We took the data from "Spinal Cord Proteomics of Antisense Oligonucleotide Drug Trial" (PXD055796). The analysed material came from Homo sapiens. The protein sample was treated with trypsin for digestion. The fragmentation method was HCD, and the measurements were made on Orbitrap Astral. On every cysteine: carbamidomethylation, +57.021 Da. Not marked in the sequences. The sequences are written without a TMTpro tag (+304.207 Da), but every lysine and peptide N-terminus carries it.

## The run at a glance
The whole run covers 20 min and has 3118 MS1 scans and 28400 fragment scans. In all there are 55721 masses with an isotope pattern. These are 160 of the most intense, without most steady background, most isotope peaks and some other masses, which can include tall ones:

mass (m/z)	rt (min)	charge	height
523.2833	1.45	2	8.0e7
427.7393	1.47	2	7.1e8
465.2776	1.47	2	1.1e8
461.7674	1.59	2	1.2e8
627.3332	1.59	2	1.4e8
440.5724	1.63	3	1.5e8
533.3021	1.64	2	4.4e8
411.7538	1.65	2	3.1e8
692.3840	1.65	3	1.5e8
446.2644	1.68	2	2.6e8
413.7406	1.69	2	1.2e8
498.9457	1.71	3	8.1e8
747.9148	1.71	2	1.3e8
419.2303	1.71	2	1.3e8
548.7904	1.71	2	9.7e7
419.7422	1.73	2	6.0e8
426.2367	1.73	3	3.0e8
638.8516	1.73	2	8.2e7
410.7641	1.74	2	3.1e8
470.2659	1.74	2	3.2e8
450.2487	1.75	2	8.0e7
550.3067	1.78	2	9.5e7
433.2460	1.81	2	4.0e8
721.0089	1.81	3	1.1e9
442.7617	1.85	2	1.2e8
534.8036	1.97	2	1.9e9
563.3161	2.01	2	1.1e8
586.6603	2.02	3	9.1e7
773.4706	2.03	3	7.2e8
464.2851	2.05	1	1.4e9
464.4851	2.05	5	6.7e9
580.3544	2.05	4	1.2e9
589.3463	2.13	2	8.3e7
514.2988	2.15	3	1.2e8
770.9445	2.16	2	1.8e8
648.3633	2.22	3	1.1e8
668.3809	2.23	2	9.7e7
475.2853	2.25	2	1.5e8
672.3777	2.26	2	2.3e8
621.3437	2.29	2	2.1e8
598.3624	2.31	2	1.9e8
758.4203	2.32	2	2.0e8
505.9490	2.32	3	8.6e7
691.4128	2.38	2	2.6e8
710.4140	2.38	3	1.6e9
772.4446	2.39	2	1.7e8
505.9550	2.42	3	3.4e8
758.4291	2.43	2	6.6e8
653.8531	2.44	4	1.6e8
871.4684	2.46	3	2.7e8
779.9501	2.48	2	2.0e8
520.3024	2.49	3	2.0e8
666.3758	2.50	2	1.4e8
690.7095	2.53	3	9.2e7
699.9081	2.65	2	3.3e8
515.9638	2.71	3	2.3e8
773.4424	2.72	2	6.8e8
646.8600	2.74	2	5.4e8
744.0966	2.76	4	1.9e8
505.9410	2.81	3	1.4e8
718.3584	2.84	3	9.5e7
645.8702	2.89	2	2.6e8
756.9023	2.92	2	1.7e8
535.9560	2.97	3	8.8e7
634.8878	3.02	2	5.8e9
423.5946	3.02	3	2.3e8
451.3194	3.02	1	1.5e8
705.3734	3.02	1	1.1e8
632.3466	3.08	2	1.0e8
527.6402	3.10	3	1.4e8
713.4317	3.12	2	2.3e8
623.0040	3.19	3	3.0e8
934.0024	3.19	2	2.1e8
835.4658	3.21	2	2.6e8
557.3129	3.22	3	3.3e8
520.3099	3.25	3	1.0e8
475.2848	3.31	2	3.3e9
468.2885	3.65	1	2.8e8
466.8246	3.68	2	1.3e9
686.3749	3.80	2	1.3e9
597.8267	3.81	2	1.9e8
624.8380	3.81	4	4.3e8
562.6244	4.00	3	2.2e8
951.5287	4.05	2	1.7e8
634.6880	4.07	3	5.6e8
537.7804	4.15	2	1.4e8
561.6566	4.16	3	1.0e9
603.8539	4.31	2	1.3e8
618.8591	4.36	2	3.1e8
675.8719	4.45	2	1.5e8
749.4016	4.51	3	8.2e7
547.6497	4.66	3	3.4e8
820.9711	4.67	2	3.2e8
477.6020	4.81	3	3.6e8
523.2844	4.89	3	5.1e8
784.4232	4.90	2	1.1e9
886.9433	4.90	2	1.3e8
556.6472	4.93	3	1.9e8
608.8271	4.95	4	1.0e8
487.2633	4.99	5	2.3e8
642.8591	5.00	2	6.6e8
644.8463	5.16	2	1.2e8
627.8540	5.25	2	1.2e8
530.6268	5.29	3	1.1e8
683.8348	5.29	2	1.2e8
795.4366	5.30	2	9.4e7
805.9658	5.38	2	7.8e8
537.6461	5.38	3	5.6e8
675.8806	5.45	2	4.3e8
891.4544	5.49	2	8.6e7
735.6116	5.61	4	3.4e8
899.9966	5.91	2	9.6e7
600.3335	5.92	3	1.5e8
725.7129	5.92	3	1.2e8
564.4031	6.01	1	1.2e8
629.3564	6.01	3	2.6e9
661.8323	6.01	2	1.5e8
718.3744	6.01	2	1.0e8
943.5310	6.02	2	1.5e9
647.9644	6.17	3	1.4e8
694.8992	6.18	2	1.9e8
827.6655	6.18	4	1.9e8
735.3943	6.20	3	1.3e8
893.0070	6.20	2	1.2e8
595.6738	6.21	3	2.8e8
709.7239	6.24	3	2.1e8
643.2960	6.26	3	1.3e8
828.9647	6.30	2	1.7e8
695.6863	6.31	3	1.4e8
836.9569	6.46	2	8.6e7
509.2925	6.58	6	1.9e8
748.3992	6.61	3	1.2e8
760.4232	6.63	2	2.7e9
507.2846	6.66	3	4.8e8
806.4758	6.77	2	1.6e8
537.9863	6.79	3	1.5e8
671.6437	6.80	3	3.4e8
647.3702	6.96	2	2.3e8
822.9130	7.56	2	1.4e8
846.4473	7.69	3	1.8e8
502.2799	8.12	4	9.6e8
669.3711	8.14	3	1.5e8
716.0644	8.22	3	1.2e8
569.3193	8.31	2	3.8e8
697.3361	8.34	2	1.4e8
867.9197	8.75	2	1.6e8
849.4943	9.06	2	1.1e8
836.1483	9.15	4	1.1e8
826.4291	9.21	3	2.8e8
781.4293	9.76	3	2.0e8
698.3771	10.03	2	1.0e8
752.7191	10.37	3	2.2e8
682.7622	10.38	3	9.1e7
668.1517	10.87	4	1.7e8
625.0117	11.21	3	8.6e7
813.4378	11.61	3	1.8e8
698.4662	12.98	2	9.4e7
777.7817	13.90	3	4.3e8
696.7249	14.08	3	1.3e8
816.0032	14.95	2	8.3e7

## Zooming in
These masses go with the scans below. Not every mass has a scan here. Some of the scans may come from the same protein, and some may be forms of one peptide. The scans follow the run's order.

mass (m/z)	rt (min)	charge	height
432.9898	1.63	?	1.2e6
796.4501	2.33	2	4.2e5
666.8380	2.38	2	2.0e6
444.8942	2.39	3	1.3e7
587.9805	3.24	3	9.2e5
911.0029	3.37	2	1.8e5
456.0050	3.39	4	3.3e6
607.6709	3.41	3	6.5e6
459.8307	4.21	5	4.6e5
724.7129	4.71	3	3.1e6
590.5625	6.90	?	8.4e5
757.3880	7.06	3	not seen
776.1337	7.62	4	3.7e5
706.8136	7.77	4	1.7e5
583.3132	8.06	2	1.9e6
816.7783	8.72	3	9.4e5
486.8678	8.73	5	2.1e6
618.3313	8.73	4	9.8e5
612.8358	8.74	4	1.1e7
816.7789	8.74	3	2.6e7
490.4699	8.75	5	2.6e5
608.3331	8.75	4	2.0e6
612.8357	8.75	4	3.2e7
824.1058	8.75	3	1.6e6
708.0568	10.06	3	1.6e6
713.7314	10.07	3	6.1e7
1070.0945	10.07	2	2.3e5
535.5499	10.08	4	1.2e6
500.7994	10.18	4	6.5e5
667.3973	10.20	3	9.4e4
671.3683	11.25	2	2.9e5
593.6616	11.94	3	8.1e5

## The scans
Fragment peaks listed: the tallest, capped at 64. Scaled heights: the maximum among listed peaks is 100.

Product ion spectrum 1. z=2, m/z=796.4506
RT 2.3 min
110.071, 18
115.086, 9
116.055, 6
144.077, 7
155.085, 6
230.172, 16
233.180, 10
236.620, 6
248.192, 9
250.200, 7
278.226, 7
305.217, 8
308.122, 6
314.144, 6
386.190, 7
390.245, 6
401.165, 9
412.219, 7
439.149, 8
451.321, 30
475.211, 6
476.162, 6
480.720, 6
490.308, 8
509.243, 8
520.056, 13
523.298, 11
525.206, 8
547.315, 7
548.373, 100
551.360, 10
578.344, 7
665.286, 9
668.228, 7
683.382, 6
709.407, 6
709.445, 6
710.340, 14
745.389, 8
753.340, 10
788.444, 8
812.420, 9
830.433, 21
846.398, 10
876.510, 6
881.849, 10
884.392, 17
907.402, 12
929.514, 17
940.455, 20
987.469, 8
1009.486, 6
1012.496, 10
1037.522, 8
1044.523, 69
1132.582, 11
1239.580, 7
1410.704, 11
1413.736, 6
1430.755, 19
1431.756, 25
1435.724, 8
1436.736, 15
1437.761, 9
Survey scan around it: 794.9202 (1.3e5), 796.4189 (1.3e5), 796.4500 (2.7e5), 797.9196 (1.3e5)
Proposed peptide: GQGPGEVDPK, probability 0.99
Assignments: 451.321 -> y1+, 548.373 -> y2+, 523.298 -> y7++, 547.315 -> b3+, 830.433 -> b6+, 1044.523 -> b8+, 683.382 -> b5-H2O+, 812.420 -> b6-H2O+, 401.165 -> int(GEVD), 305.217 -> tag ion

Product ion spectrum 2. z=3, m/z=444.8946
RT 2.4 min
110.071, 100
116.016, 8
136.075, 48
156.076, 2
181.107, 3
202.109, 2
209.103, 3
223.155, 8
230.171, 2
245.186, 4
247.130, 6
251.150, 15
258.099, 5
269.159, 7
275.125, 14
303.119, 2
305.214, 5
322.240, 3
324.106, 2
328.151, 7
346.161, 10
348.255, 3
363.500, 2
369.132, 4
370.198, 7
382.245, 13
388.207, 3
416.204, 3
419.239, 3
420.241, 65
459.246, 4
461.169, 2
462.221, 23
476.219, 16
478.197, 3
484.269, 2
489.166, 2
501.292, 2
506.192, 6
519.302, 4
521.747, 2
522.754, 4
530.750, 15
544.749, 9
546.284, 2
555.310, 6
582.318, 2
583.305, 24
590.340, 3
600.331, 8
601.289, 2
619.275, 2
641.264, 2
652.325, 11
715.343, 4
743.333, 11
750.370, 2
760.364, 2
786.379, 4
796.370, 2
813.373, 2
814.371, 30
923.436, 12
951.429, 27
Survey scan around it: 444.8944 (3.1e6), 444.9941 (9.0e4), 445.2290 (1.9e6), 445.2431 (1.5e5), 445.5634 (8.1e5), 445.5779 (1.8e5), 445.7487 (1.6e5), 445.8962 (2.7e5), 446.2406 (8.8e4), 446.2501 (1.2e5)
Proposed peptide: DYCAHHLI, probability 0.99
Assignments: 245.186 -> y2+, 382.245 -> y3+, 519.302 -> y4+, 590.340 -> y5+, 750.370 -> y6+, 420.241 -> b1+, 583.305 -> b2+, 743.333 -> b3+, 814.371 -> b4+, 951.429 -> b5+, 476.219 -> b5++, 544.749 -> b6++, 601.289 -> b7++, 501.292 -> y4-H2O+, 555.310 -> a2+, 715.343 -> a3+, 786.379 -> a4+, 923.436 -> a5+, 181.107 -> int(AH-CO), 209.103 -> int(AH), 223.155 -> int(HL-CO), 247.130 -> int(HH-CO), 251.150 -> int(HL), 275.125 -> int(HH), 346.161 -> int(AHH), 369.132 -> int(CAH), 388.207 -> int(HHL), 459.246 -> int(AHHL), 506.192 -> int(CAHH), 110.071 -> immonium H, 136.075 -> immonium Y, 305.214 -> tag ion

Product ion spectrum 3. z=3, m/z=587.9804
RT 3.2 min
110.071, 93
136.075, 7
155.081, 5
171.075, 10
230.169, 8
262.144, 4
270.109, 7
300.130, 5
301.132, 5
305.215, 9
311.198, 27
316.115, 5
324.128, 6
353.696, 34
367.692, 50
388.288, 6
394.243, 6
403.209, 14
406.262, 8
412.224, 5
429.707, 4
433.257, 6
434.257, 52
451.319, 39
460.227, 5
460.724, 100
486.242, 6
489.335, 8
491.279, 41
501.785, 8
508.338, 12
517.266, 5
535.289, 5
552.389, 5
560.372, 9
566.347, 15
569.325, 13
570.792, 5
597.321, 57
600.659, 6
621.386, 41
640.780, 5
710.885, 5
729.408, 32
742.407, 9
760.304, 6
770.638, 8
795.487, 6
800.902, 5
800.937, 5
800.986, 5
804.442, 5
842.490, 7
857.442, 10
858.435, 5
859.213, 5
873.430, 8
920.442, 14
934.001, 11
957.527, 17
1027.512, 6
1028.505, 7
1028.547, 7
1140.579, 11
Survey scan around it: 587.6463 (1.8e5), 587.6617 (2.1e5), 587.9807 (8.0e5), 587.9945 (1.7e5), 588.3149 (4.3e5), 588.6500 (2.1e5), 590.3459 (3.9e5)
Proposed peptide: EYHADIYDK, probability 0.99
Assignments: 451.319 -> y1+, 566.347 -> y2+, 729.408 -> y3+, 842.490 -> y4+, 957.527 -> y5+, 1028.547 -> y6+, 434.257 -> b1+, 597.321 -> b2+, 367.692 -> b3++, 403.209 -> b4++, 920.442 -> b5+, 460.724 -> b5++, 517.266 -> b6++, 406.262 -> a1+, 569.325 -> a2+, 324.128 -> int(HAD), 110.071 -> immonium H, 136.075 -> immonium Y, 305.215 -> tag ion

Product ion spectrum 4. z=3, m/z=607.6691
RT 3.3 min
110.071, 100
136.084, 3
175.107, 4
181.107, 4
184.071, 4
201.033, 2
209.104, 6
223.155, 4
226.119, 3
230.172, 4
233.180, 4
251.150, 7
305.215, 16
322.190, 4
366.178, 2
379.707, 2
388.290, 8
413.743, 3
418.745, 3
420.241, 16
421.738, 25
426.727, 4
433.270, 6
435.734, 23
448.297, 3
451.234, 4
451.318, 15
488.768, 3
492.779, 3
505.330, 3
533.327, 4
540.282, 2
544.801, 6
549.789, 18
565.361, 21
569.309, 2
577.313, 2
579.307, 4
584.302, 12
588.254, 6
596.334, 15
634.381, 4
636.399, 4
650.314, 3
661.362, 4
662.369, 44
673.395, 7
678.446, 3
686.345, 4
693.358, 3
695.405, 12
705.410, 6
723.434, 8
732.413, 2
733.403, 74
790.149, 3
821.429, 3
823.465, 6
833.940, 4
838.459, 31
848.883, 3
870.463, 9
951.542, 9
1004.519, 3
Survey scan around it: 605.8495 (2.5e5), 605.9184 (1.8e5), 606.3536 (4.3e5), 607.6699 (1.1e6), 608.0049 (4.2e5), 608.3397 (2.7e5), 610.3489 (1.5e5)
Proposed peptide: DLEAHIDSANK, probability 0.99
Assignments: 451.318 -> y1+, 565.361 -> y2+, 636.399 -> y3+, 723.434 -> y4+, 838.459 -> y5+, 951.542 -> y6+, 544.801 -> y7++, 420.241 -> b1+, 533.327 -> b2+, 662.369 -> b3+, 733.403 -> b4+, 870.463 -> b5+, 435.734 -> b5++, 549.789 -> b7++, 821.429 -> y5-NH3+, 426.727 -> b5-H2O++, 584.302 -> b8-H2O++, 505.330 -> a2+, 634.381 -> a3+, 705.410 -> a4+, 181.107 -> int(AH-CO), 209.104 -> int(AH), 223.155 -> int(HI-CO), 251.150 -> int(HI), 366.178 -> int(HID), 110.071 -> immonium H, 305.215 -> tag ion

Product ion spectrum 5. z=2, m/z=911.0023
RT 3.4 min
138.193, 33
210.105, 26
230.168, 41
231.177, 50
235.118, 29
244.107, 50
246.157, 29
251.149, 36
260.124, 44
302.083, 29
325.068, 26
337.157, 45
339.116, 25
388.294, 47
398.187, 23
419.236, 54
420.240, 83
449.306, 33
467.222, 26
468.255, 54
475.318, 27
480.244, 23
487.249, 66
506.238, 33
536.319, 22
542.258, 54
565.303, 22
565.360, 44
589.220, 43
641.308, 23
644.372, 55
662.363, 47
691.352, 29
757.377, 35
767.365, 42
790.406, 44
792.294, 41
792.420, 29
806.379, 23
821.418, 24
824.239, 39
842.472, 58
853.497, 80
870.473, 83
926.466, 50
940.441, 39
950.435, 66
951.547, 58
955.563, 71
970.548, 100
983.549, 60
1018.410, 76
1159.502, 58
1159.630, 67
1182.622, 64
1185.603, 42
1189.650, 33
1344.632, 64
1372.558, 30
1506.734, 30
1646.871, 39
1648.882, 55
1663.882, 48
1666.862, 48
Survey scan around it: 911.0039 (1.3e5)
Same neutral mass as scan 4, at another charge and at about the same time. The peaks in common include that scan's b1+, b3+, b5+, y2+ and y6+.
Proposed peptide: DLEAHIDSANK, probability 0.98
Assignments: 565.360 -> y2+, 951.547 -> y6+, 1159.630 -> y8+, 420.240 -> b1+, 662.363 -> b3+, 870.473 -> b5+, 983.549 -> b6+, 1185.603 -> b8+, 821.418 -> y5-NH3+, 842.472 -> a5+

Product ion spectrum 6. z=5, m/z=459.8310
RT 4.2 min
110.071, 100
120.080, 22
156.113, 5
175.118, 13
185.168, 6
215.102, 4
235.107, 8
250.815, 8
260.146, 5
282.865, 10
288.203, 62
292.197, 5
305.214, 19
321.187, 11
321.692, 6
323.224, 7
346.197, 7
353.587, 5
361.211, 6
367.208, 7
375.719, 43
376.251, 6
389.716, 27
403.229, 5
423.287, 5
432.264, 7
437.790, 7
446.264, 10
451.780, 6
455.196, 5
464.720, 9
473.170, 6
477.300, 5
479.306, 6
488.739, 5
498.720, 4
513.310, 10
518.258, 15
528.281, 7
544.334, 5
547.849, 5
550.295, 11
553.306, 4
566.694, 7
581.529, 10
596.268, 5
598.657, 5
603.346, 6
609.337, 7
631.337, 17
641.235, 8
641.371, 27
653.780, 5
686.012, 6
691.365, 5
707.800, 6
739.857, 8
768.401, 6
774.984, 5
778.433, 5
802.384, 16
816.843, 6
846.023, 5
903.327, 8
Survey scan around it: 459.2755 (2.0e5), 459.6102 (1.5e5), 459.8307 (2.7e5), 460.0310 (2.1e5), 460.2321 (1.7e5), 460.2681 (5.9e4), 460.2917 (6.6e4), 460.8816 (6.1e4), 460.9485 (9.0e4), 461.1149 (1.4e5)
Proposed peptide: AHQHLVDFDCHLDDIR, probability 0.99
Assignments: 175.118 -> y1+, 288.203 -> y2+, 403.229 -> y3+, 518.258 -> y4+, 631.337 -> y5+, 768.401 -> y6+, 464.720 -> y7++, 376.251 -> b1+, 513.310 -> b2+, 641.371 -> b3+, 321.187 -> b3++, 778.433 -> b4+, 389.716 -> b4++, 260.146 -> b4+++, 446.264 -> b5++, 553.306 -> b7++, 215.102 -> int(VD), 110.071 -> immonium H, 120.080 -> immonium F, 305.214 -> tag ion

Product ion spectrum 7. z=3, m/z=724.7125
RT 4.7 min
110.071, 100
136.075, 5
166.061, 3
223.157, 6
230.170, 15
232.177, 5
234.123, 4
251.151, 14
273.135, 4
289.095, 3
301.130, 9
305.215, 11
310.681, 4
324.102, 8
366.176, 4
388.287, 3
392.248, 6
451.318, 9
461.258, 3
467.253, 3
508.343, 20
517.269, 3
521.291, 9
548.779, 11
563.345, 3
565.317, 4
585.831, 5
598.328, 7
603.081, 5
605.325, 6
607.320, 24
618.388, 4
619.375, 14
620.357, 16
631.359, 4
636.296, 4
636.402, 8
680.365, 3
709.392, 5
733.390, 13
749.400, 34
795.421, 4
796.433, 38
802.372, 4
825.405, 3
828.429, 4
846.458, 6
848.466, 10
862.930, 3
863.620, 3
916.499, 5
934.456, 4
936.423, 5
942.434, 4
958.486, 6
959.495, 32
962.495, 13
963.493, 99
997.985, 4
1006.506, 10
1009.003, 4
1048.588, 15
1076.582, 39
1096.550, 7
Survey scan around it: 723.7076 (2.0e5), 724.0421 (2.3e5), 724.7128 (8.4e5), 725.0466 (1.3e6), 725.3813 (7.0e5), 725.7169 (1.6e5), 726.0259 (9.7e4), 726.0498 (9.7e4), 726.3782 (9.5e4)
Proposed peptide: SEVEVDIHYCQGK, probability 0.99
Assignments: 451.318 -> y1+, 508.343 -> y2+, 636.402 -> y3+, 796.433 -> y4+, 959.495 -> y5+, 1096.550 -> y6+, 548.779 -> y6++, 605.325 -> y7++, 392.248 -> b1+, 521.291 -> b2+, 620.357 -> b3+, 749.400 -> b4+, 848.466 -> b5+, 963.493 -> b6+, 1076.582 -> b7+, 607.320 -> b8++, 618.388 -> y3-H2O+, 619.375 -> y3-NH3+, 598.328 -> b8-H2O++, 1048.588 -> a7+, 223.157 -> int(IH-CO), 251.151 -> int(IH), 273.135 -> int(HY-CO), 289.095 -> int(CQ), 301.130 -> int(HY), 324.102 -> int(YC), 366.176 -> int(DIH), 110.071 -> immonium H, 136.075 -> immonium Y, 305.215 -> tag ion

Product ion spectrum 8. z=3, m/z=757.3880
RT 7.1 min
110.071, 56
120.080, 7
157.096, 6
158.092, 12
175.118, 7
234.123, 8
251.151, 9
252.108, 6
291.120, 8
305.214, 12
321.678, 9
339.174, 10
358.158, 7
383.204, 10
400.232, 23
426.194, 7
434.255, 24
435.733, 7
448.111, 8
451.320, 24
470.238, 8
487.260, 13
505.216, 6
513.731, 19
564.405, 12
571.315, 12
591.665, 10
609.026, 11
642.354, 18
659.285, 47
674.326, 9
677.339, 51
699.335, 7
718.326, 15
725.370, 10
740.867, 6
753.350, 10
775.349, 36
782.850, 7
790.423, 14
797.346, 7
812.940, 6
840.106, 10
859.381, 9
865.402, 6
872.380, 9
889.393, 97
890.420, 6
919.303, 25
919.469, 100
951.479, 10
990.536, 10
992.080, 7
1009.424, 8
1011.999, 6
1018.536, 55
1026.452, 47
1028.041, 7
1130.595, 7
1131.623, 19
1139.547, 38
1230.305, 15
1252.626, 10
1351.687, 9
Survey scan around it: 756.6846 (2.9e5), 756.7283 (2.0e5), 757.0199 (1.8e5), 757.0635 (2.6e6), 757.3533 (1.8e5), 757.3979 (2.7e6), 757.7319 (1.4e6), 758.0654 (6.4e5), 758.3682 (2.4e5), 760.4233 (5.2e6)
Proposed peptide: EQDLEVILHNGACSPGAR, probability 0.99
Assignments: 175.118 -> y1+, 400.232 -> y4+, 487.260 -> y5+, 718.326 -> y7+, 775.349 -> y8+, 889.393 -> y9+, 1026.452 -> y10+, 513.731 -> y10++, 1139.547 -> y11+, 1252.626 -> y12+, 1351.687 -> y13+, 740.867 -> y14++, 434.255 -> b1+, 677.339 -> b3+, 790.423 -> b4+, 919.469 -> b5+, 1018.536 -> b6+, 1131.623 -> b7+, 158.092 -> y1-NH3+, 383.204 -> y4-NH3+, 470.238 -> y5-NH3+, 1009.424 -> y10-NH3+, 505.216 -> y10-NH3++, 990.536 -> a6+, 251.151 -> int(LH), 252.108 -> int(HN), 358.158 -> int(DLE), 110.071 -> immonium H, 305.214 -> tag ion

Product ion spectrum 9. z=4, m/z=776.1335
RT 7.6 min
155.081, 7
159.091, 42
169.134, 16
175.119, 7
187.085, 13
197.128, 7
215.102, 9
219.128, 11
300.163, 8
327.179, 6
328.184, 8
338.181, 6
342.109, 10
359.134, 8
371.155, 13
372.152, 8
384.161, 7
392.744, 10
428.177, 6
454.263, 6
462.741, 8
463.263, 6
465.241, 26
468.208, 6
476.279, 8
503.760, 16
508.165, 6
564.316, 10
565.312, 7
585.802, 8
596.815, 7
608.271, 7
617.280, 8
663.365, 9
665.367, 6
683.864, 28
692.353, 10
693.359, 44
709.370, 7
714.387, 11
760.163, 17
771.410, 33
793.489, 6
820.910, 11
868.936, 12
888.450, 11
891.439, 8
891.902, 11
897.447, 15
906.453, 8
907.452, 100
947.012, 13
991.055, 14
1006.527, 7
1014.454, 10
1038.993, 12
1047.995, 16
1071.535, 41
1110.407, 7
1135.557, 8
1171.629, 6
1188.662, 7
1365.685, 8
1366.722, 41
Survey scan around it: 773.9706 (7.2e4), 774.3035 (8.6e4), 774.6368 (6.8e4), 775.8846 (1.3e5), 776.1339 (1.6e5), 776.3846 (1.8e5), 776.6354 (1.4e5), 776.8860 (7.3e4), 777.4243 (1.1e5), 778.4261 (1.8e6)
Proposed peptide: CVEVDVWDGPSGEPVVYHGHTLTSR as its M+1 isotope, probability 0.99
Assignments: 175.119 -> y1+, 476.279 -> y4+, 714.387 -> y6+, 771.410 -> y7+, 1071.535 -> y9+, 585.802 -> y10++, 1366.722 -> y12+, 683.864 -> y12++, 868.936 -> y16++, 897.447 -> y17++, 1047.995 -> y19++, 465.241 -> b1+, 564.316 -> b2+, 693.359 -> b3+, 907.452 -> b5+, 1006.527 -> b6+, 891.439 -> y8-NH3+, 888.450 -> y17-H2O++, 1038.993 -> y19-H2O++, 665.367 -> a3+, 155.081 -> int(GP), 169.134 -> int(PV-CO), 197.128 -> int(PV), 215.102 -> int(VD), 328.184 -> int(VEV), 359.134 -> int(WDG), 371.155 -> int(PSGE), 468.208 -> int(PSGEP), 159.091 -> immonium W

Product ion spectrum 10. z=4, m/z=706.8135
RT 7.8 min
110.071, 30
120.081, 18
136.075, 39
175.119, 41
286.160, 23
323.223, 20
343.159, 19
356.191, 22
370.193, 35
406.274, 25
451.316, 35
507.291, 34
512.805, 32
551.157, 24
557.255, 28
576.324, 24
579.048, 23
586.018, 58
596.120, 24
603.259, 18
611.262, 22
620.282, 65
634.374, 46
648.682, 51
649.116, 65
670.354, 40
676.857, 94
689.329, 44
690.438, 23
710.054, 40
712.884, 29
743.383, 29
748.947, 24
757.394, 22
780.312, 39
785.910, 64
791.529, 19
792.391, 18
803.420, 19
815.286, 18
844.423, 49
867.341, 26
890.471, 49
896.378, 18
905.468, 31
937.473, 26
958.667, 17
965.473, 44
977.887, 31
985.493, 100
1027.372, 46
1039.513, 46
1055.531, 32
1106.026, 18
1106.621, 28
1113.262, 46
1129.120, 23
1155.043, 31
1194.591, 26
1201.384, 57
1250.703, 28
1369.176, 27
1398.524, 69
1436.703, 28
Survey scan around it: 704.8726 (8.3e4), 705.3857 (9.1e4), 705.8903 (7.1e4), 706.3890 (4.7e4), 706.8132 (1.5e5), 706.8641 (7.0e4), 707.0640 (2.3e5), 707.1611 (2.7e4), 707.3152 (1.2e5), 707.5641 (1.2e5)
Proposed peptide: AMYSIDINDVQDQCSCCSPTR, probability 0.99
Assignments: 175.119 -> y1+, 620.282 -> y5+, 780.312 -> y6+, 867.341 -> y7+, 1027.372 -> y8+, 1398.524 -> y11+, 977.887 -> y16++, 507.291 -> b2+, 670.354 -> b3+, 757.394 -> b4+, 985.493 -> b6+, 356.191 -> y3-NH3+, 603.259 -> y5-NH3+, 343.159 -> int(DIN), 136.075 -> immonium Y

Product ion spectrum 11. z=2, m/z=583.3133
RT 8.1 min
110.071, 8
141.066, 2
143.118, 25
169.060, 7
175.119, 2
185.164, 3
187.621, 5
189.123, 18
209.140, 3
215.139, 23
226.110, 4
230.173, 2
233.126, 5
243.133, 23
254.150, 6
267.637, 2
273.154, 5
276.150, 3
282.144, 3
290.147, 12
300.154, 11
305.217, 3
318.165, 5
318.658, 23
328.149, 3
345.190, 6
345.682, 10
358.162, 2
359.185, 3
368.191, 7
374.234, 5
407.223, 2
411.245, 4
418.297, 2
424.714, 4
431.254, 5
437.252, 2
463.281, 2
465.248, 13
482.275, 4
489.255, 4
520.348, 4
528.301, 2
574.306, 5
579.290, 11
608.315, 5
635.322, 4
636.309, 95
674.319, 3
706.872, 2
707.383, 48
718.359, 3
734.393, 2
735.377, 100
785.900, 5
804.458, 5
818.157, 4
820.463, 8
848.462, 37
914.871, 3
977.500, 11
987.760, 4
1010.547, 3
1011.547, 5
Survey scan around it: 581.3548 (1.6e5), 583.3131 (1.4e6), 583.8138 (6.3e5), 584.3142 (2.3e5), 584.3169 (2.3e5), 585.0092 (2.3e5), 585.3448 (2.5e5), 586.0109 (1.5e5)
Proposed peptide: CNGVLEGI, probability 0.99
Assignments: 189.123 -> y2+, 318.165 -> y3+, 431.254 -> y4+, 465.248 -> b1+, 579.290 -> b2+, 636.309 -> b3+, 735.377 -> b4+, 848.462 -> b5+, 977.500 -> b6+, 300.154 -> y3-H2O+, 718.359 -> b4-NH3+, 437.252 -> a1+, 608.315 -> a3+, 707.383 -> a4+, 820.463 -> a5+, 574.306 -> parent-H2O++, 215.139 -> int(LE-CO), 243.133 -> int(LE), 305.217 -> tag ion

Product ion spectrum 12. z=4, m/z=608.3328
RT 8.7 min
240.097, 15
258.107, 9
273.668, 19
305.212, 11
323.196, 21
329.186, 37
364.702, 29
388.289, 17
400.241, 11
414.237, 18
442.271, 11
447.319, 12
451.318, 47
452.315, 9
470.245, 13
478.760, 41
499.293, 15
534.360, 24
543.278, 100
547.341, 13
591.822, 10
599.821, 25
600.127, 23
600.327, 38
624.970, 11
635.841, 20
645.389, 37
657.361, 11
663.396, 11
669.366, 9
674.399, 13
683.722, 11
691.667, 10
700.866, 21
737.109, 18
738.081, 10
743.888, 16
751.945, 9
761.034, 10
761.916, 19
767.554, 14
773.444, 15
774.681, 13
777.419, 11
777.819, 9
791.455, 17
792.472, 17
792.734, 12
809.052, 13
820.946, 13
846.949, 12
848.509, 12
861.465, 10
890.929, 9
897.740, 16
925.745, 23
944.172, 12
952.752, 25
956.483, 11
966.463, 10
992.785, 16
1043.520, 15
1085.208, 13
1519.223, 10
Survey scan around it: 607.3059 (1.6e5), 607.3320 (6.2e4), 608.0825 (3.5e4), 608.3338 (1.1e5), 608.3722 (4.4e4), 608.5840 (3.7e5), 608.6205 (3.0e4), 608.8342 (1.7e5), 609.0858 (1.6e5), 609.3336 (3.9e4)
Proposed peptide: HSQAVEELAEQLEQT[-18.0106]K, probability 0.85
Assignments: 451.318 -> y1+, 534.360 -> y2+, 791.455 -> y4+, 442.271 -> b1+, 657.361 -> b3+, 329.186 -> b3++, 364.702 -> b4++, 414.237 -> b5++, 478.760 -> b6++, 543.278 -> b7++, 599.821 -> b8++, 645.389 -> y3-NH3+, 323.196 -> y3-NH3++, 773.444 -> y4-H2O+, 470.245 -> b6-NH3++, 305.212 -> tag ion

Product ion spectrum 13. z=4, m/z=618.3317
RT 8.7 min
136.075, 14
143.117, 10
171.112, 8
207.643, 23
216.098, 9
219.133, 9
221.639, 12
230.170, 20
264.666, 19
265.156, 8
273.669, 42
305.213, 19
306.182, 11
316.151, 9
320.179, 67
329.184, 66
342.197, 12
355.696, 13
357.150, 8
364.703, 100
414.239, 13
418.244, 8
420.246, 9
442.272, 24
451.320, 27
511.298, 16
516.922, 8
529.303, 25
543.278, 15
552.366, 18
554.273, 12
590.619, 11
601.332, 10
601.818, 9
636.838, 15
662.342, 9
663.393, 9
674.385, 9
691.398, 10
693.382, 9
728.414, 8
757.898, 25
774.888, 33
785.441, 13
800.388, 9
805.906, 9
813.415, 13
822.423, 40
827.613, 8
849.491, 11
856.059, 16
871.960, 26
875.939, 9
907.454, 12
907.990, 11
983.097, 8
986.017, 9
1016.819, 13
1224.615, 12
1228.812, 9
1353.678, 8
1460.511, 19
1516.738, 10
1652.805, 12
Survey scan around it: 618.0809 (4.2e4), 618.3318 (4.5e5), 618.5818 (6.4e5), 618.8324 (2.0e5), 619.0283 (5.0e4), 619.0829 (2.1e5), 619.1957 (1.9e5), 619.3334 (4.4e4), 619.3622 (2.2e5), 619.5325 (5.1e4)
Compared with scan 12, this peptide measures about 40.00 Da heavier. The peaks in common include scan 12's b1+, b3++, b4++, b5++, b7++ and y1+.
Proposed peptide: HSQAVEELAEQLEQTK + a sodium ion in place of a proton (+21.982 Da) (site open), probability 0.90
Assignments: 451.320 -> y1+, 552.366 -> y2+, 601.332 -> y7++, 636.838 -> y8++, 693.382 -> y9++, 757.898 -> y10++, 822.423 -> y11++, 871.960 -> y12++, 442.272 -> b1+, 221.639 -> b1++, 529.303 -> b2+, 265.156 -> b2++, 329.184 -> b3++, 364.703 -> b4++, 414.239 -> b5++, 543.278 -> b7++, 663.393 -> y3-NH3+, 813.415 -> y11-H2O++, 511.298 -> b2-H2O+, 320.179 -> b3-H2O++, 355.696 -> b4-H2O++, 143.117 -> int(AV-CO), 171.112 -> int(AV), 216.098 -> int(SQ), 305.213 -> tag ion

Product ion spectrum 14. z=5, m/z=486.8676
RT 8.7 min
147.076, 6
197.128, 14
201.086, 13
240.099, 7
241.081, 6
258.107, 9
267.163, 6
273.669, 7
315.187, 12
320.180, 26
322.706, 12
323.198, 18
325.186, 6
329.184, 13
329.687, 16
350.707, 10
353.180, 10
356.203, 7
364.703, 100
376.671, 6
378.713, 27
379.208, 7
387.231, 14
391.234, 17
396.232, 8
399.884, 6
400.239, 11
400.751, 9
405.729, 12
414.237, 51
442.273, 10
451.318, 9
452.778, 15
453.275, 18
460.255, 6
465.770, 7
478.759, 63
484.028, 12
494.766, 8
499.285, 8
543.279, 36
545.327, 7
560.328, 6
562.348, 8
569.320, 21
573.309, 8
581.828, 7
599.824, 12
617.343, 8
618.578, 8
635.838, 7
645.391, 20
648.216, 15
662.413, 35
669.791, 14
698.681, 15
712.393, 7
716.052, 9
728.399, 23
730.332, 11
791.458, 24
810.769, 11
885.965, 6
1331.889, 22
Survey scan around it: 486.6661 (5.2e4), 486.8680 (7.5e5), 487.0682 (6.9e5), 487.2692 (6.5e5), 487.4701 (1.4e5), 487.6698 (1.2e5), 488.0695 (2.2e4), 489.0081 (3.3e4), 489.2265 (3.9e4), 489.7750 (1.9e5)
The same neutral mass as scan 12, at another charge and at about the same time. Shared peaks include that scan's b3++, b4++, b5++, b6++, b7++, b8++, y1+ and y4+.
Proposed peptide: HSQAVEELAEQLEQT[-18.0106]K, probability 0.85
Assignments: 451.318 -> y1+, 662.413 -> y3+, 791.458 -> y4+, 396.232 -> y4++, 452.778 -> y5++, 442.273 -> b1+, 329.184 -> b3++, 728.399 -> b4+, 364.703 -> b4++, 414.237 -> b5++, 478.759 -> b6++, 543.279 -> b7++, 599.824 -> b8++, 645.391 -> y3-NH3+, 322.706 -> y3-H2O++, 323.198 -> y3-NH3++, 387.231 -> y4-H2O++, 320.180 -> b3-H2O++, 810.769 -> parent+++, 201.086 -> int(AE), 240.099 -> int(EQ-H2O), 258.107 -> int(EQ)

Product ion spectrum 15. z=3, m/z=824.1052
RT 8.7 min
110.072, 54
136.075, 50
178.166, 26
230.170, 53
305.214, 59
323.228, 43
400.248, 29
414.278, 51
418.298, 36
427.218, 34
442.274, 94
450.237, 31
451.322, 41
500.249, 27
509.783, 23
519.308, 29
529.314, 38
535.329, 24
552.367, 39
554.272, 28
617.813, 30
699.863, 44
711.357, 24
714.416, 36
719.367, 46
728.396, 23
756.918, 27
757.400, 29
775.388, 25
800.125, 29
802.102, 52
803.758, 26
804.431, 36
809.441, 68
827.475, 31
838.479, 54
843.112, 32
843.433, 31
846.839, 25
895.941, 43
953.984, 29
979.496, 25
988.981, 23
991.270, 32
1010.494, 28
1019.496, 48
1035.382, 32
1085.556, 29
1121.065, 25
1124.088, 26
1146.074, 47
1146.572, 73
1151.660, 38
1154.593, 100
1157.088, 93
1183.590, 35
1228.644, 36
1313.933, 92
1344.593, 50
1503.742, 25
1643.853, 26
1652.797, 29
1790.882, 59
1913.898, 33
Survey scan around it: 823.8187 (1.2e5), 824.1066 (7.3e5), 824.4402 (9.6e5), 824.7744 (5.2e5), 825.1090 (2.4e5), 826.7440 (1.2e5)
Same neutral mass as scan 13, at another charge and at about the same time. A modification may sit on another residue here, which would move the fragments between the two sites. Shared peaks include that scan's b1+, b2+, y1+ and y2+.
Proposed peptide: HSQAVEELAEQLEQTK + a sodium ion in place of a proton (+21.982 Da) (site open), probability 0.90
Assignments: 451.322 -> y1+, 552.367 -> y2+, 1643.853 -> y11+, 442.274 -> b1+, 529.314 -> b2+, 728.396 -> b4+, 827.475 -> b5+, 1085.556 -> b7+, 1790.882 -> b13+, 895.941 -> b13++, 1010.494 -> b15++, 414.278 -> a1+, 110.072 -> immonium H, 305.214 -> tag ion

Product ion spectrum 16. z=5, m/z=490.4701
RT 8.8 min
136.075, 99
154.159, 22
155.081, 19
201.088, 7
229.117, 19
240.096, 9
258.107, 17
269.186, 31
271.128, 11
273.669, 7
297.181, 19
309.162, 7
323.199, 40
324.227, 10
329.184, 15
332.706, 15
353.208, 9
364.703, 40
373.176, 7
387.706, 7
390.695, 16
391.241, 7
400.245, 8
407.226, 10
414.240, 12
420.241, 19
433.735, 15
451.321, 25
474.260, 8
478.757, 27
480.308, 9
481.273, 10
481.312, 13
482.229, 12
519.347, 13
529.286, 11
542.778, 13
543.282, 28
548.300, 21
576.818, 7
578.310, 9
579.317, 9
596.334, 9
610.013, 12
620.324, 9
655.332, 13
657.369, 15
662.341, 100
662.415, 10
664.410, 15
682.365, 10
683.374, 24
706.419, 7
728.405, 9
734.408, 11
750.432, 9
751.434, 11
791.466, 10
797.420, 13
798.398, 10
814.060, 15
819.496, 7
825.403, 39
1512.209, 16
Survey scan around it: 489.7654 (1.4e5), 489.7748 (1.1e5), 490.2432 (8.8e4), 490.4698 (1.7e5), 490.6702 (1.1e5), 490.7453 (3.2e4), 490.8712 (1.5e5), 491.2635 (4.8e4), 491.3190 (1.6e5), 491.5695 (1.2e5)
Against scan 12, the neutral mass is about 18.01 Da heavier. The peaks in common include scan 12's b3+, b3++, b4++, b5++, b6++, b7++ and y1+.
Proposed peptide: HSQAVEELAEQLEQTK, probability 0.90
Assignments: 451.321 -> y1+, 657.369 -> b3+, 329.184 -> b3++, 728.405 -> b4+, 364.703 -> b4++, 414.240 -> b5++, 478.757 -> b6++, 543.282 -> b7++, 662.415 -> y3-H2O+, 791.466 -> y4-H2O+

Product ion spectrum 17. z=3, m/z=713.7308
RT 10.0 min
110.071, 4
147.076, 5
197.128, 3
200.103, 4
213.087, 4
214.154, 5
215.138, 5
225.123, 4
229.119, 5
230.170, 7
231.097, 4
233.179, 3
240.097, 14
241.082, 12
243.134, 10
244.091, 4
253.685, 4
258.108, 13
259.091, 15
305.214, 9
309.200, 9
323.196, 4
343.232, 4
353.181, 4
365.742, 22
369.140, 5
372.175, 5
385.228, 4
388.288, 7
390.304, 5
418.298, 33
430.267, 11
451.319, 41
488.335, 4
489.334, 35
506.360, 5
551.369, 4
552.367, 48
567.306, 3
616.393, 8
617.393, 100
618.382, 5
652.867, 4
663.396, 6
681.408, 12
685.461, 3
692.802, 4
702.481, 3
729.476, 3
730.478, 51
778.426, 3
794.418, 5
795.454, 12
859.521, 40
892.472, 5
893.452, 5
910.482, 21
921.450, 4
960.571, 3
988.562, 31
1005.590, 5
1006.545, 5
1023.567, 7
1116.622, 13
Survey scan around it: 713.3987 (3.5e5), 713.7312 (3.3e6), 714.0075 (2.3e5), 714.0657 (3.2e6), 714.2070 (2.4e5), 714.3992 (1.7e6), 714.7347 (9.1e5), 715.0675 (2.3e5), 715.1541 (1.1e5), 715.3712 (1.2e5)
Proposed peptide: IAQLEEQLDNETK, probability 0.99
Assignments: 451.319 -> y1+, 552.367 -> y2+, 681.408 -> y3+, 795.454 -> y4+, 910.482 -> y5+, 1023.567 -> y6+, 418.298 -> b1+, 489.334 -> b2+, 617.393 -> b3+, 730.478 -> b4+, 859.521 -> b5+, 988.562 -> b6+, 1116.622 -> b7+, 663.396 -> y3-H2O+, 778.426 -> y4-NH3+, 892.472 -> y5-H2O+, 893.452 -> y5-NH3+, 1006.545 -> y6-NH3+, 567.306 -> y7-H2O++, 390.304 -> a1+, 702.481 -> a4+, 960.571 -> a6+, 200.103 -> int(AQ), 213.087 -> int(ET-H2O), 215.138 -> int(LE-CO), 225.123 -> int(LE-H2O), 229.119 -> int(LD), 231.097 -> int(ET), 240.097 -> int(EQ-H2O), 241.082 -> int(EE-H2O), 243.134 -> int(LE), 244.091 -> int(NE), 258.108 -> int(EQ), 259.091 -> int(EE), 372.175 -> int(LEE), 305.214 -> tag ion

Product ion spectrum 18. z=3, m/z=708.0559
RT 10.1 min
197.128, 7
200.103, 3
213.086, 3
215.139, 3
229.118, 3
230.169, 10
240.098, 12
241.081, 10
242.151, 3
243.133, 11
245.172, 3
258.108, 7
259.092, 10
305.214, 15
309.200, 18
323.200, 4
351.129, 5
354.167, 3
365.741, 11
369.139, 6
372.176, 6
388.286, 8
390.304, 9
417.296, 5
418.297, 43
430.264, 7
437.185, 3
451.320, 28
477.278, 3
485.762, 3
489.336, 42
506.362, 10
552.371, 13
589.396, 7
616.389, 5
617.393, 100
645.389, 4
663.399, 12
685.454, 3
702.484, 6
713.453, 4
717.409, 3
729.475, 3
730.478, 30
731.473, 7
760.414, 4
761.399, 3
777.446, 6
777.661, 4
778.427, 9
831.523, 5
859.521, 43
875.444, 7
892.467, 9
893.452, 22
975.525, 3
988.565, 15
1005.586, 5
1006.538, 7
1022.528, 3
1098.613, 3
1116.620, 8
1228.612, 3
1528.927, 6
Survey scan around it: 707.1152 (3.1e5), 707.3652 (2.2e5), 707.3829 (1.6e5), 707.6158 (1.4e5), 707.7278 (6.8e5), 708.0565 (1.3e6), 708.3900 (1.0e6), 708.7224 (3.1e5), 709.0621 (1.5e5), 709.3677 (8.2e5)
Against scan 17, the neutral mass is about 17.02 Da lighter. The peaks in common include that scan's b2+, b3+, b4+, b5+, b6+, b7+, y1+ and y2+. Shifted by that mass: scan 17's y4+ to 778.427, y5+ to 893.452, y6+ to 1006.538.
Proposed peptide: IAQLEEQLDN[-17.0265]ETK, probability 0.75
Assignments: 451.320 -> y1+, 552.371 -> y2+, 778.427 -> y4+, 893.452 -> y5+, 1006.538 -> y6+, 418.297 -> b1+, 489.336 -> b2+, 617.393 -> b3+, 730.478 -> b4+, 859.521 -> b5+, 988.565 -> b6+, 1116.620 -> b7+, 663.399 -> y3-H2O+, 760.414 -> y4-H2O+, 761.399 -> y4-NH3+, 875.444 -> y5-H2O+, 713.453 -> b4-NH3+, 1098.613 -> b7-H2O+, 390.304 -> a1+, 589.396 -> a3+, 702.484 -> a4+, 831.523 -> a5+, 200.103 -> int(AQ), 215.139 -> int(LE-CO), 229.118 -> int(LD), 240.098 -> int(EQ-H2O), 241.081 -> int(EE-H2O), 242.151 -> int(QL), 243.133 -> int(LE), 258.108 -> int(EQ), 259.092 -> int(EE), 354.167 -> int(LEE-H2O), 372.176 -> int(LEE), 305.214 -> tag ion

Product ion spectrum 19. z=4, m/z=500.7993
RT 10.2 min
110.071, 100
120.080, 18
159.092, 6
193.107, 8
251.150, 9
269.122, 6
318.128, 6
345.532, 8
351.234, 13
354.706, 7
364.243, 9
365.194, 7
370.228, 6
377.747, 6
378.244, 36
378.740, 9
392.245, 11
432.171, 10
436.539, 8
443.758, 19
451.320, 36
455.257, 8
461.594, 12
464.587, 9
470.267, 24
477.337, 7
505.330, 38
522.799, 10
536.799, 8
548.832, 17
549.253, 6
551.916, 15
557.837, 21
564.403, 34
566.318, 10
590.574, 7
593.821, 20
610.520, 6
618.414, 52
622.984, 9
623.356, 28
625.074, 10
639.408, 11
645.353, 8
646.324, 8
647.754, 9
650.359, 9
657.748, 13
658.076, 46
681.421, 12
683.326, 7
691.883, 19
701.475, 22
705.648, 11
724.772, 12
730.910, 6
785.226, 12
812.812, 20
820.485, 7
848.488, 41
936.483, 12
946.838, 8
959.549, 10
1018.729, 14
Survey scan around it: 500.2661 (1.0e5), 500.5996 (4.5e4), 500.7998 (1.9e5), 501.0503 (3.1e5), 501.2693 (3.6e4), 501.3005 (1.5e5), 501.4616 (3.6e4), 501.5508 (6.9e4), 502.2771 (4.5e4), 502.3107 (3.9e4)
Proposed peptide: SLLHMWNLHLK, probability 0.99
Assignments: 451.320 -> y1+, 564.403 -> y2+, 351.234 -> y3++, 557.837 -> y6++, 623.356 -> y7++, 691.883 -> y8++, 461.594 -> y8+++, 392.245 -> b1+, 505.330 -> b2+, 618.414 -> b3+, 378.244 -> b4++, 443.758 -> b5++, 536.799 -> b6++, 593.821 -> b7++, 650.359 -> b8++, 477.337 -> a2+, 251.150 -> int(LH), 318.128 -> int(MW), 365.194 -> int(NLH), 432.171 -> int(MWN), 110.071 -> immonium H, 159.092 -> immonium W

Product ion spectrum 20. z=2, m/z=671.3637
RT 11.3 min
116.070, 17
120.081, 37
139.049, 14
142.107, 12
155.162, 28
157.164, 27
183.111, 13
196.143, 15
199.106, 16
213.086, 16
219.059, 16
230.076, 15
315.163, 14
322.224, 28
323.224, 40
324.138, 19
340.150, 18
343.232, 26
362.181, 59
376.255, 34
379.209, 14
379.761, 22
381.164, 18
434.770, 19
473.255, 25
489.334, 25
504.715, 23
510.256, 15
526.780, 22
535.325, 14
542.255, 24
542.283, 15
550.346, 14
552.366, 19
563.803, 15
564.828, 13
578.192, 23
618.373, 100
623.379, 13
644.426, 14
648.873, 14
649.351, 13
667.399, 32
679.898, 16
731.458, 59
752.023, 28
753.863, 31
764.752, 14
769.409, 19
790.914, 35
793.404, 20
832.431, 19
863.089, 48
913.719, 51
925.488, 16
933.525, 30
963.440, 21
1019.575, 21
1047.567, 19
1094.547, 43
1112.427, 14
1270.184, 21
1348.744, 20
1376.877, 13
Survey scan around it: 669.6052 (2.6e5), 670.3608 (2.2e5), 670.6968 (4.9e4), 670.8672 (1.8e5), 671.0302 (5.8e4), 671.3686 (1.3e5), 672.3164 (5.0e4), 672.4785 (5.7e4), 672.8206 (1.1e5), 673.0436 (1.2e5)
Proposed peptide: ALELDSNLY, probability 0.95
Assignments: 376.255 -> b1+, 489.334 -> b2+, 618.373 -> b3+, 731.458 -> b4+, 933.525 -> b6+, 1047.567 -> b7+, 1019.575 -> a7+

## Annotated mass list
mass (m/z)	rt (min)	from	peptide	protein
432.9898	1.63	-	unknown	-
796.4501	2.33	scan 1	GQGPGEVDPK	NDUFB7
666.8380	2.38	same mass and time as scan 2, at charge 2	DYCAHHLI	NDUFB7
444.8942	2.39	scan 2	DYCAHHLI	NDUFB7
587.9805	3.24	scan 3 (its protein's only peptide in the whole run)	EYHADIYDK	PHPT1 (rests on one peptide)
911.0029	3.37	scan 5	DLEAHIDSANK	MYH9
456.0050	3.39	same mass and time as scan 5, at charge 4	DLEAHIDSANK	MYH9
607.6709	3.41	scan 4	DLEAHIDSANK	MYH9
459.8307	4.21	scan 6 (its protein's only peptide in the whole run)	AHQHLVDFDCHLDDIR	EMC9 (rests on one peptide)
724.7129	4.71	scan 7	SEVEVDIHYCQGK	VWF
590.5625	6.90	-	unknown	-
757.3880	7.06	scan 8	EQDLEVILHNGACSPGAR	VWF
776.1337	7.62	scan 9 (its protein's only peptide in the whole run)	CVEVDVWDGPSGEPVVYHGHTLTSR as its M+1 isotope	PLCD4 (rests on one peptide)
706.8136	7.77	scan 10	AMYSIDINDVQDQCSCCSPTR	VWF
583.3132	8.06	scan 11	CNGVLEGI	MYH9 (or a close relative)
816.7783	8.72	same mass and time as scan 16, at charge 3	HSQAVEELAEQLEQTK	MYH9
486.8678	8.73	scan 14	HSQAVEELAEQLEQT[-18.0106]K	MYH9
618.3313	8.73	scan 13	HSQAVEELAEQLEQTK plus a sodium ion in place of a proton (+21.982 Da), site not determined	MYH9
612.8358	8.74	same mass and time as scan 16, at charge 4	HSQAVEELAEQLEQTK	MYH9
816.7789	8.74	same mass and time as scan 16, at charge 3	HSQAVEELAEQLEQTK	MYH9
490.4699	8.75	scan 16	HSQAVEELAEQLEQTK	MYH9
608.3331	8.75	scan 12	HSQAVEELAEQLEQT[-18.0106]K	MYH9
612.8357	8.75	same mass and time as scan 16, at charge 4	HSQAVEELAEQLEQTK	MYH9
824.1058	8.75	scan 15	HSQAVEELAEQLEQTK, carrying a sodium ion in place of a proton (+21.982 Da) at an undetermined site	MYH9
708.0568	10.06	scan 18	IAQLEEQLDN[-17.0265]ETK (uncertain)	MYH9, if the peptide is right
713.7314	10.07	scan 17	IAQLEEQLDNETK	MYH9
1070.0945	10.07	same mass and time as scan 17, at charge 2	IAQLEEQLDNETK	MYH9
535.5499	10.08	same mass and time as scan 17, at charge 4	IAQLEEQLDNETK	MYH9
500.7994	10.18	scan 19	SLLHMWNLHLK	DMXL1
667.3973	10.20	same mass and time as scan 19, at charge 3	SLLHMWNLHLK	DMXL1
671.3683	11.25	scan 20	ALELDSNLY	MYH9
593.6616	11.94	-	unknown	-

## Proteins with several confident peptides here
- Scans 1 and 2: 2 peptides of NADH dehydrogenase [ubiquinone] 1 beta subcomplex subunit 7 (NDUFB7, P17568). These scans cover residues 57-64 and 125-134 of its 137 residues.
- Scans 4, 5, 11, 12, 13, 14, 15, 16, 17 and 20: 5 peptides of Myosin-9 (MYH9, P35579). These scans cover residues 694-701, 746-754, 1194-1209, 1621-1631 and 1816-1828 of its 1960 residues. 1 of the peptides could also come from a close relative. Scan 18 may belong here too.
- Scans 7, 8 and 10: 3 peptides of von Willebrand factor (VWF, P04275). These scans cover residues 1981-1998, 2741-2753 and 2758-2778 of its 2813 residues.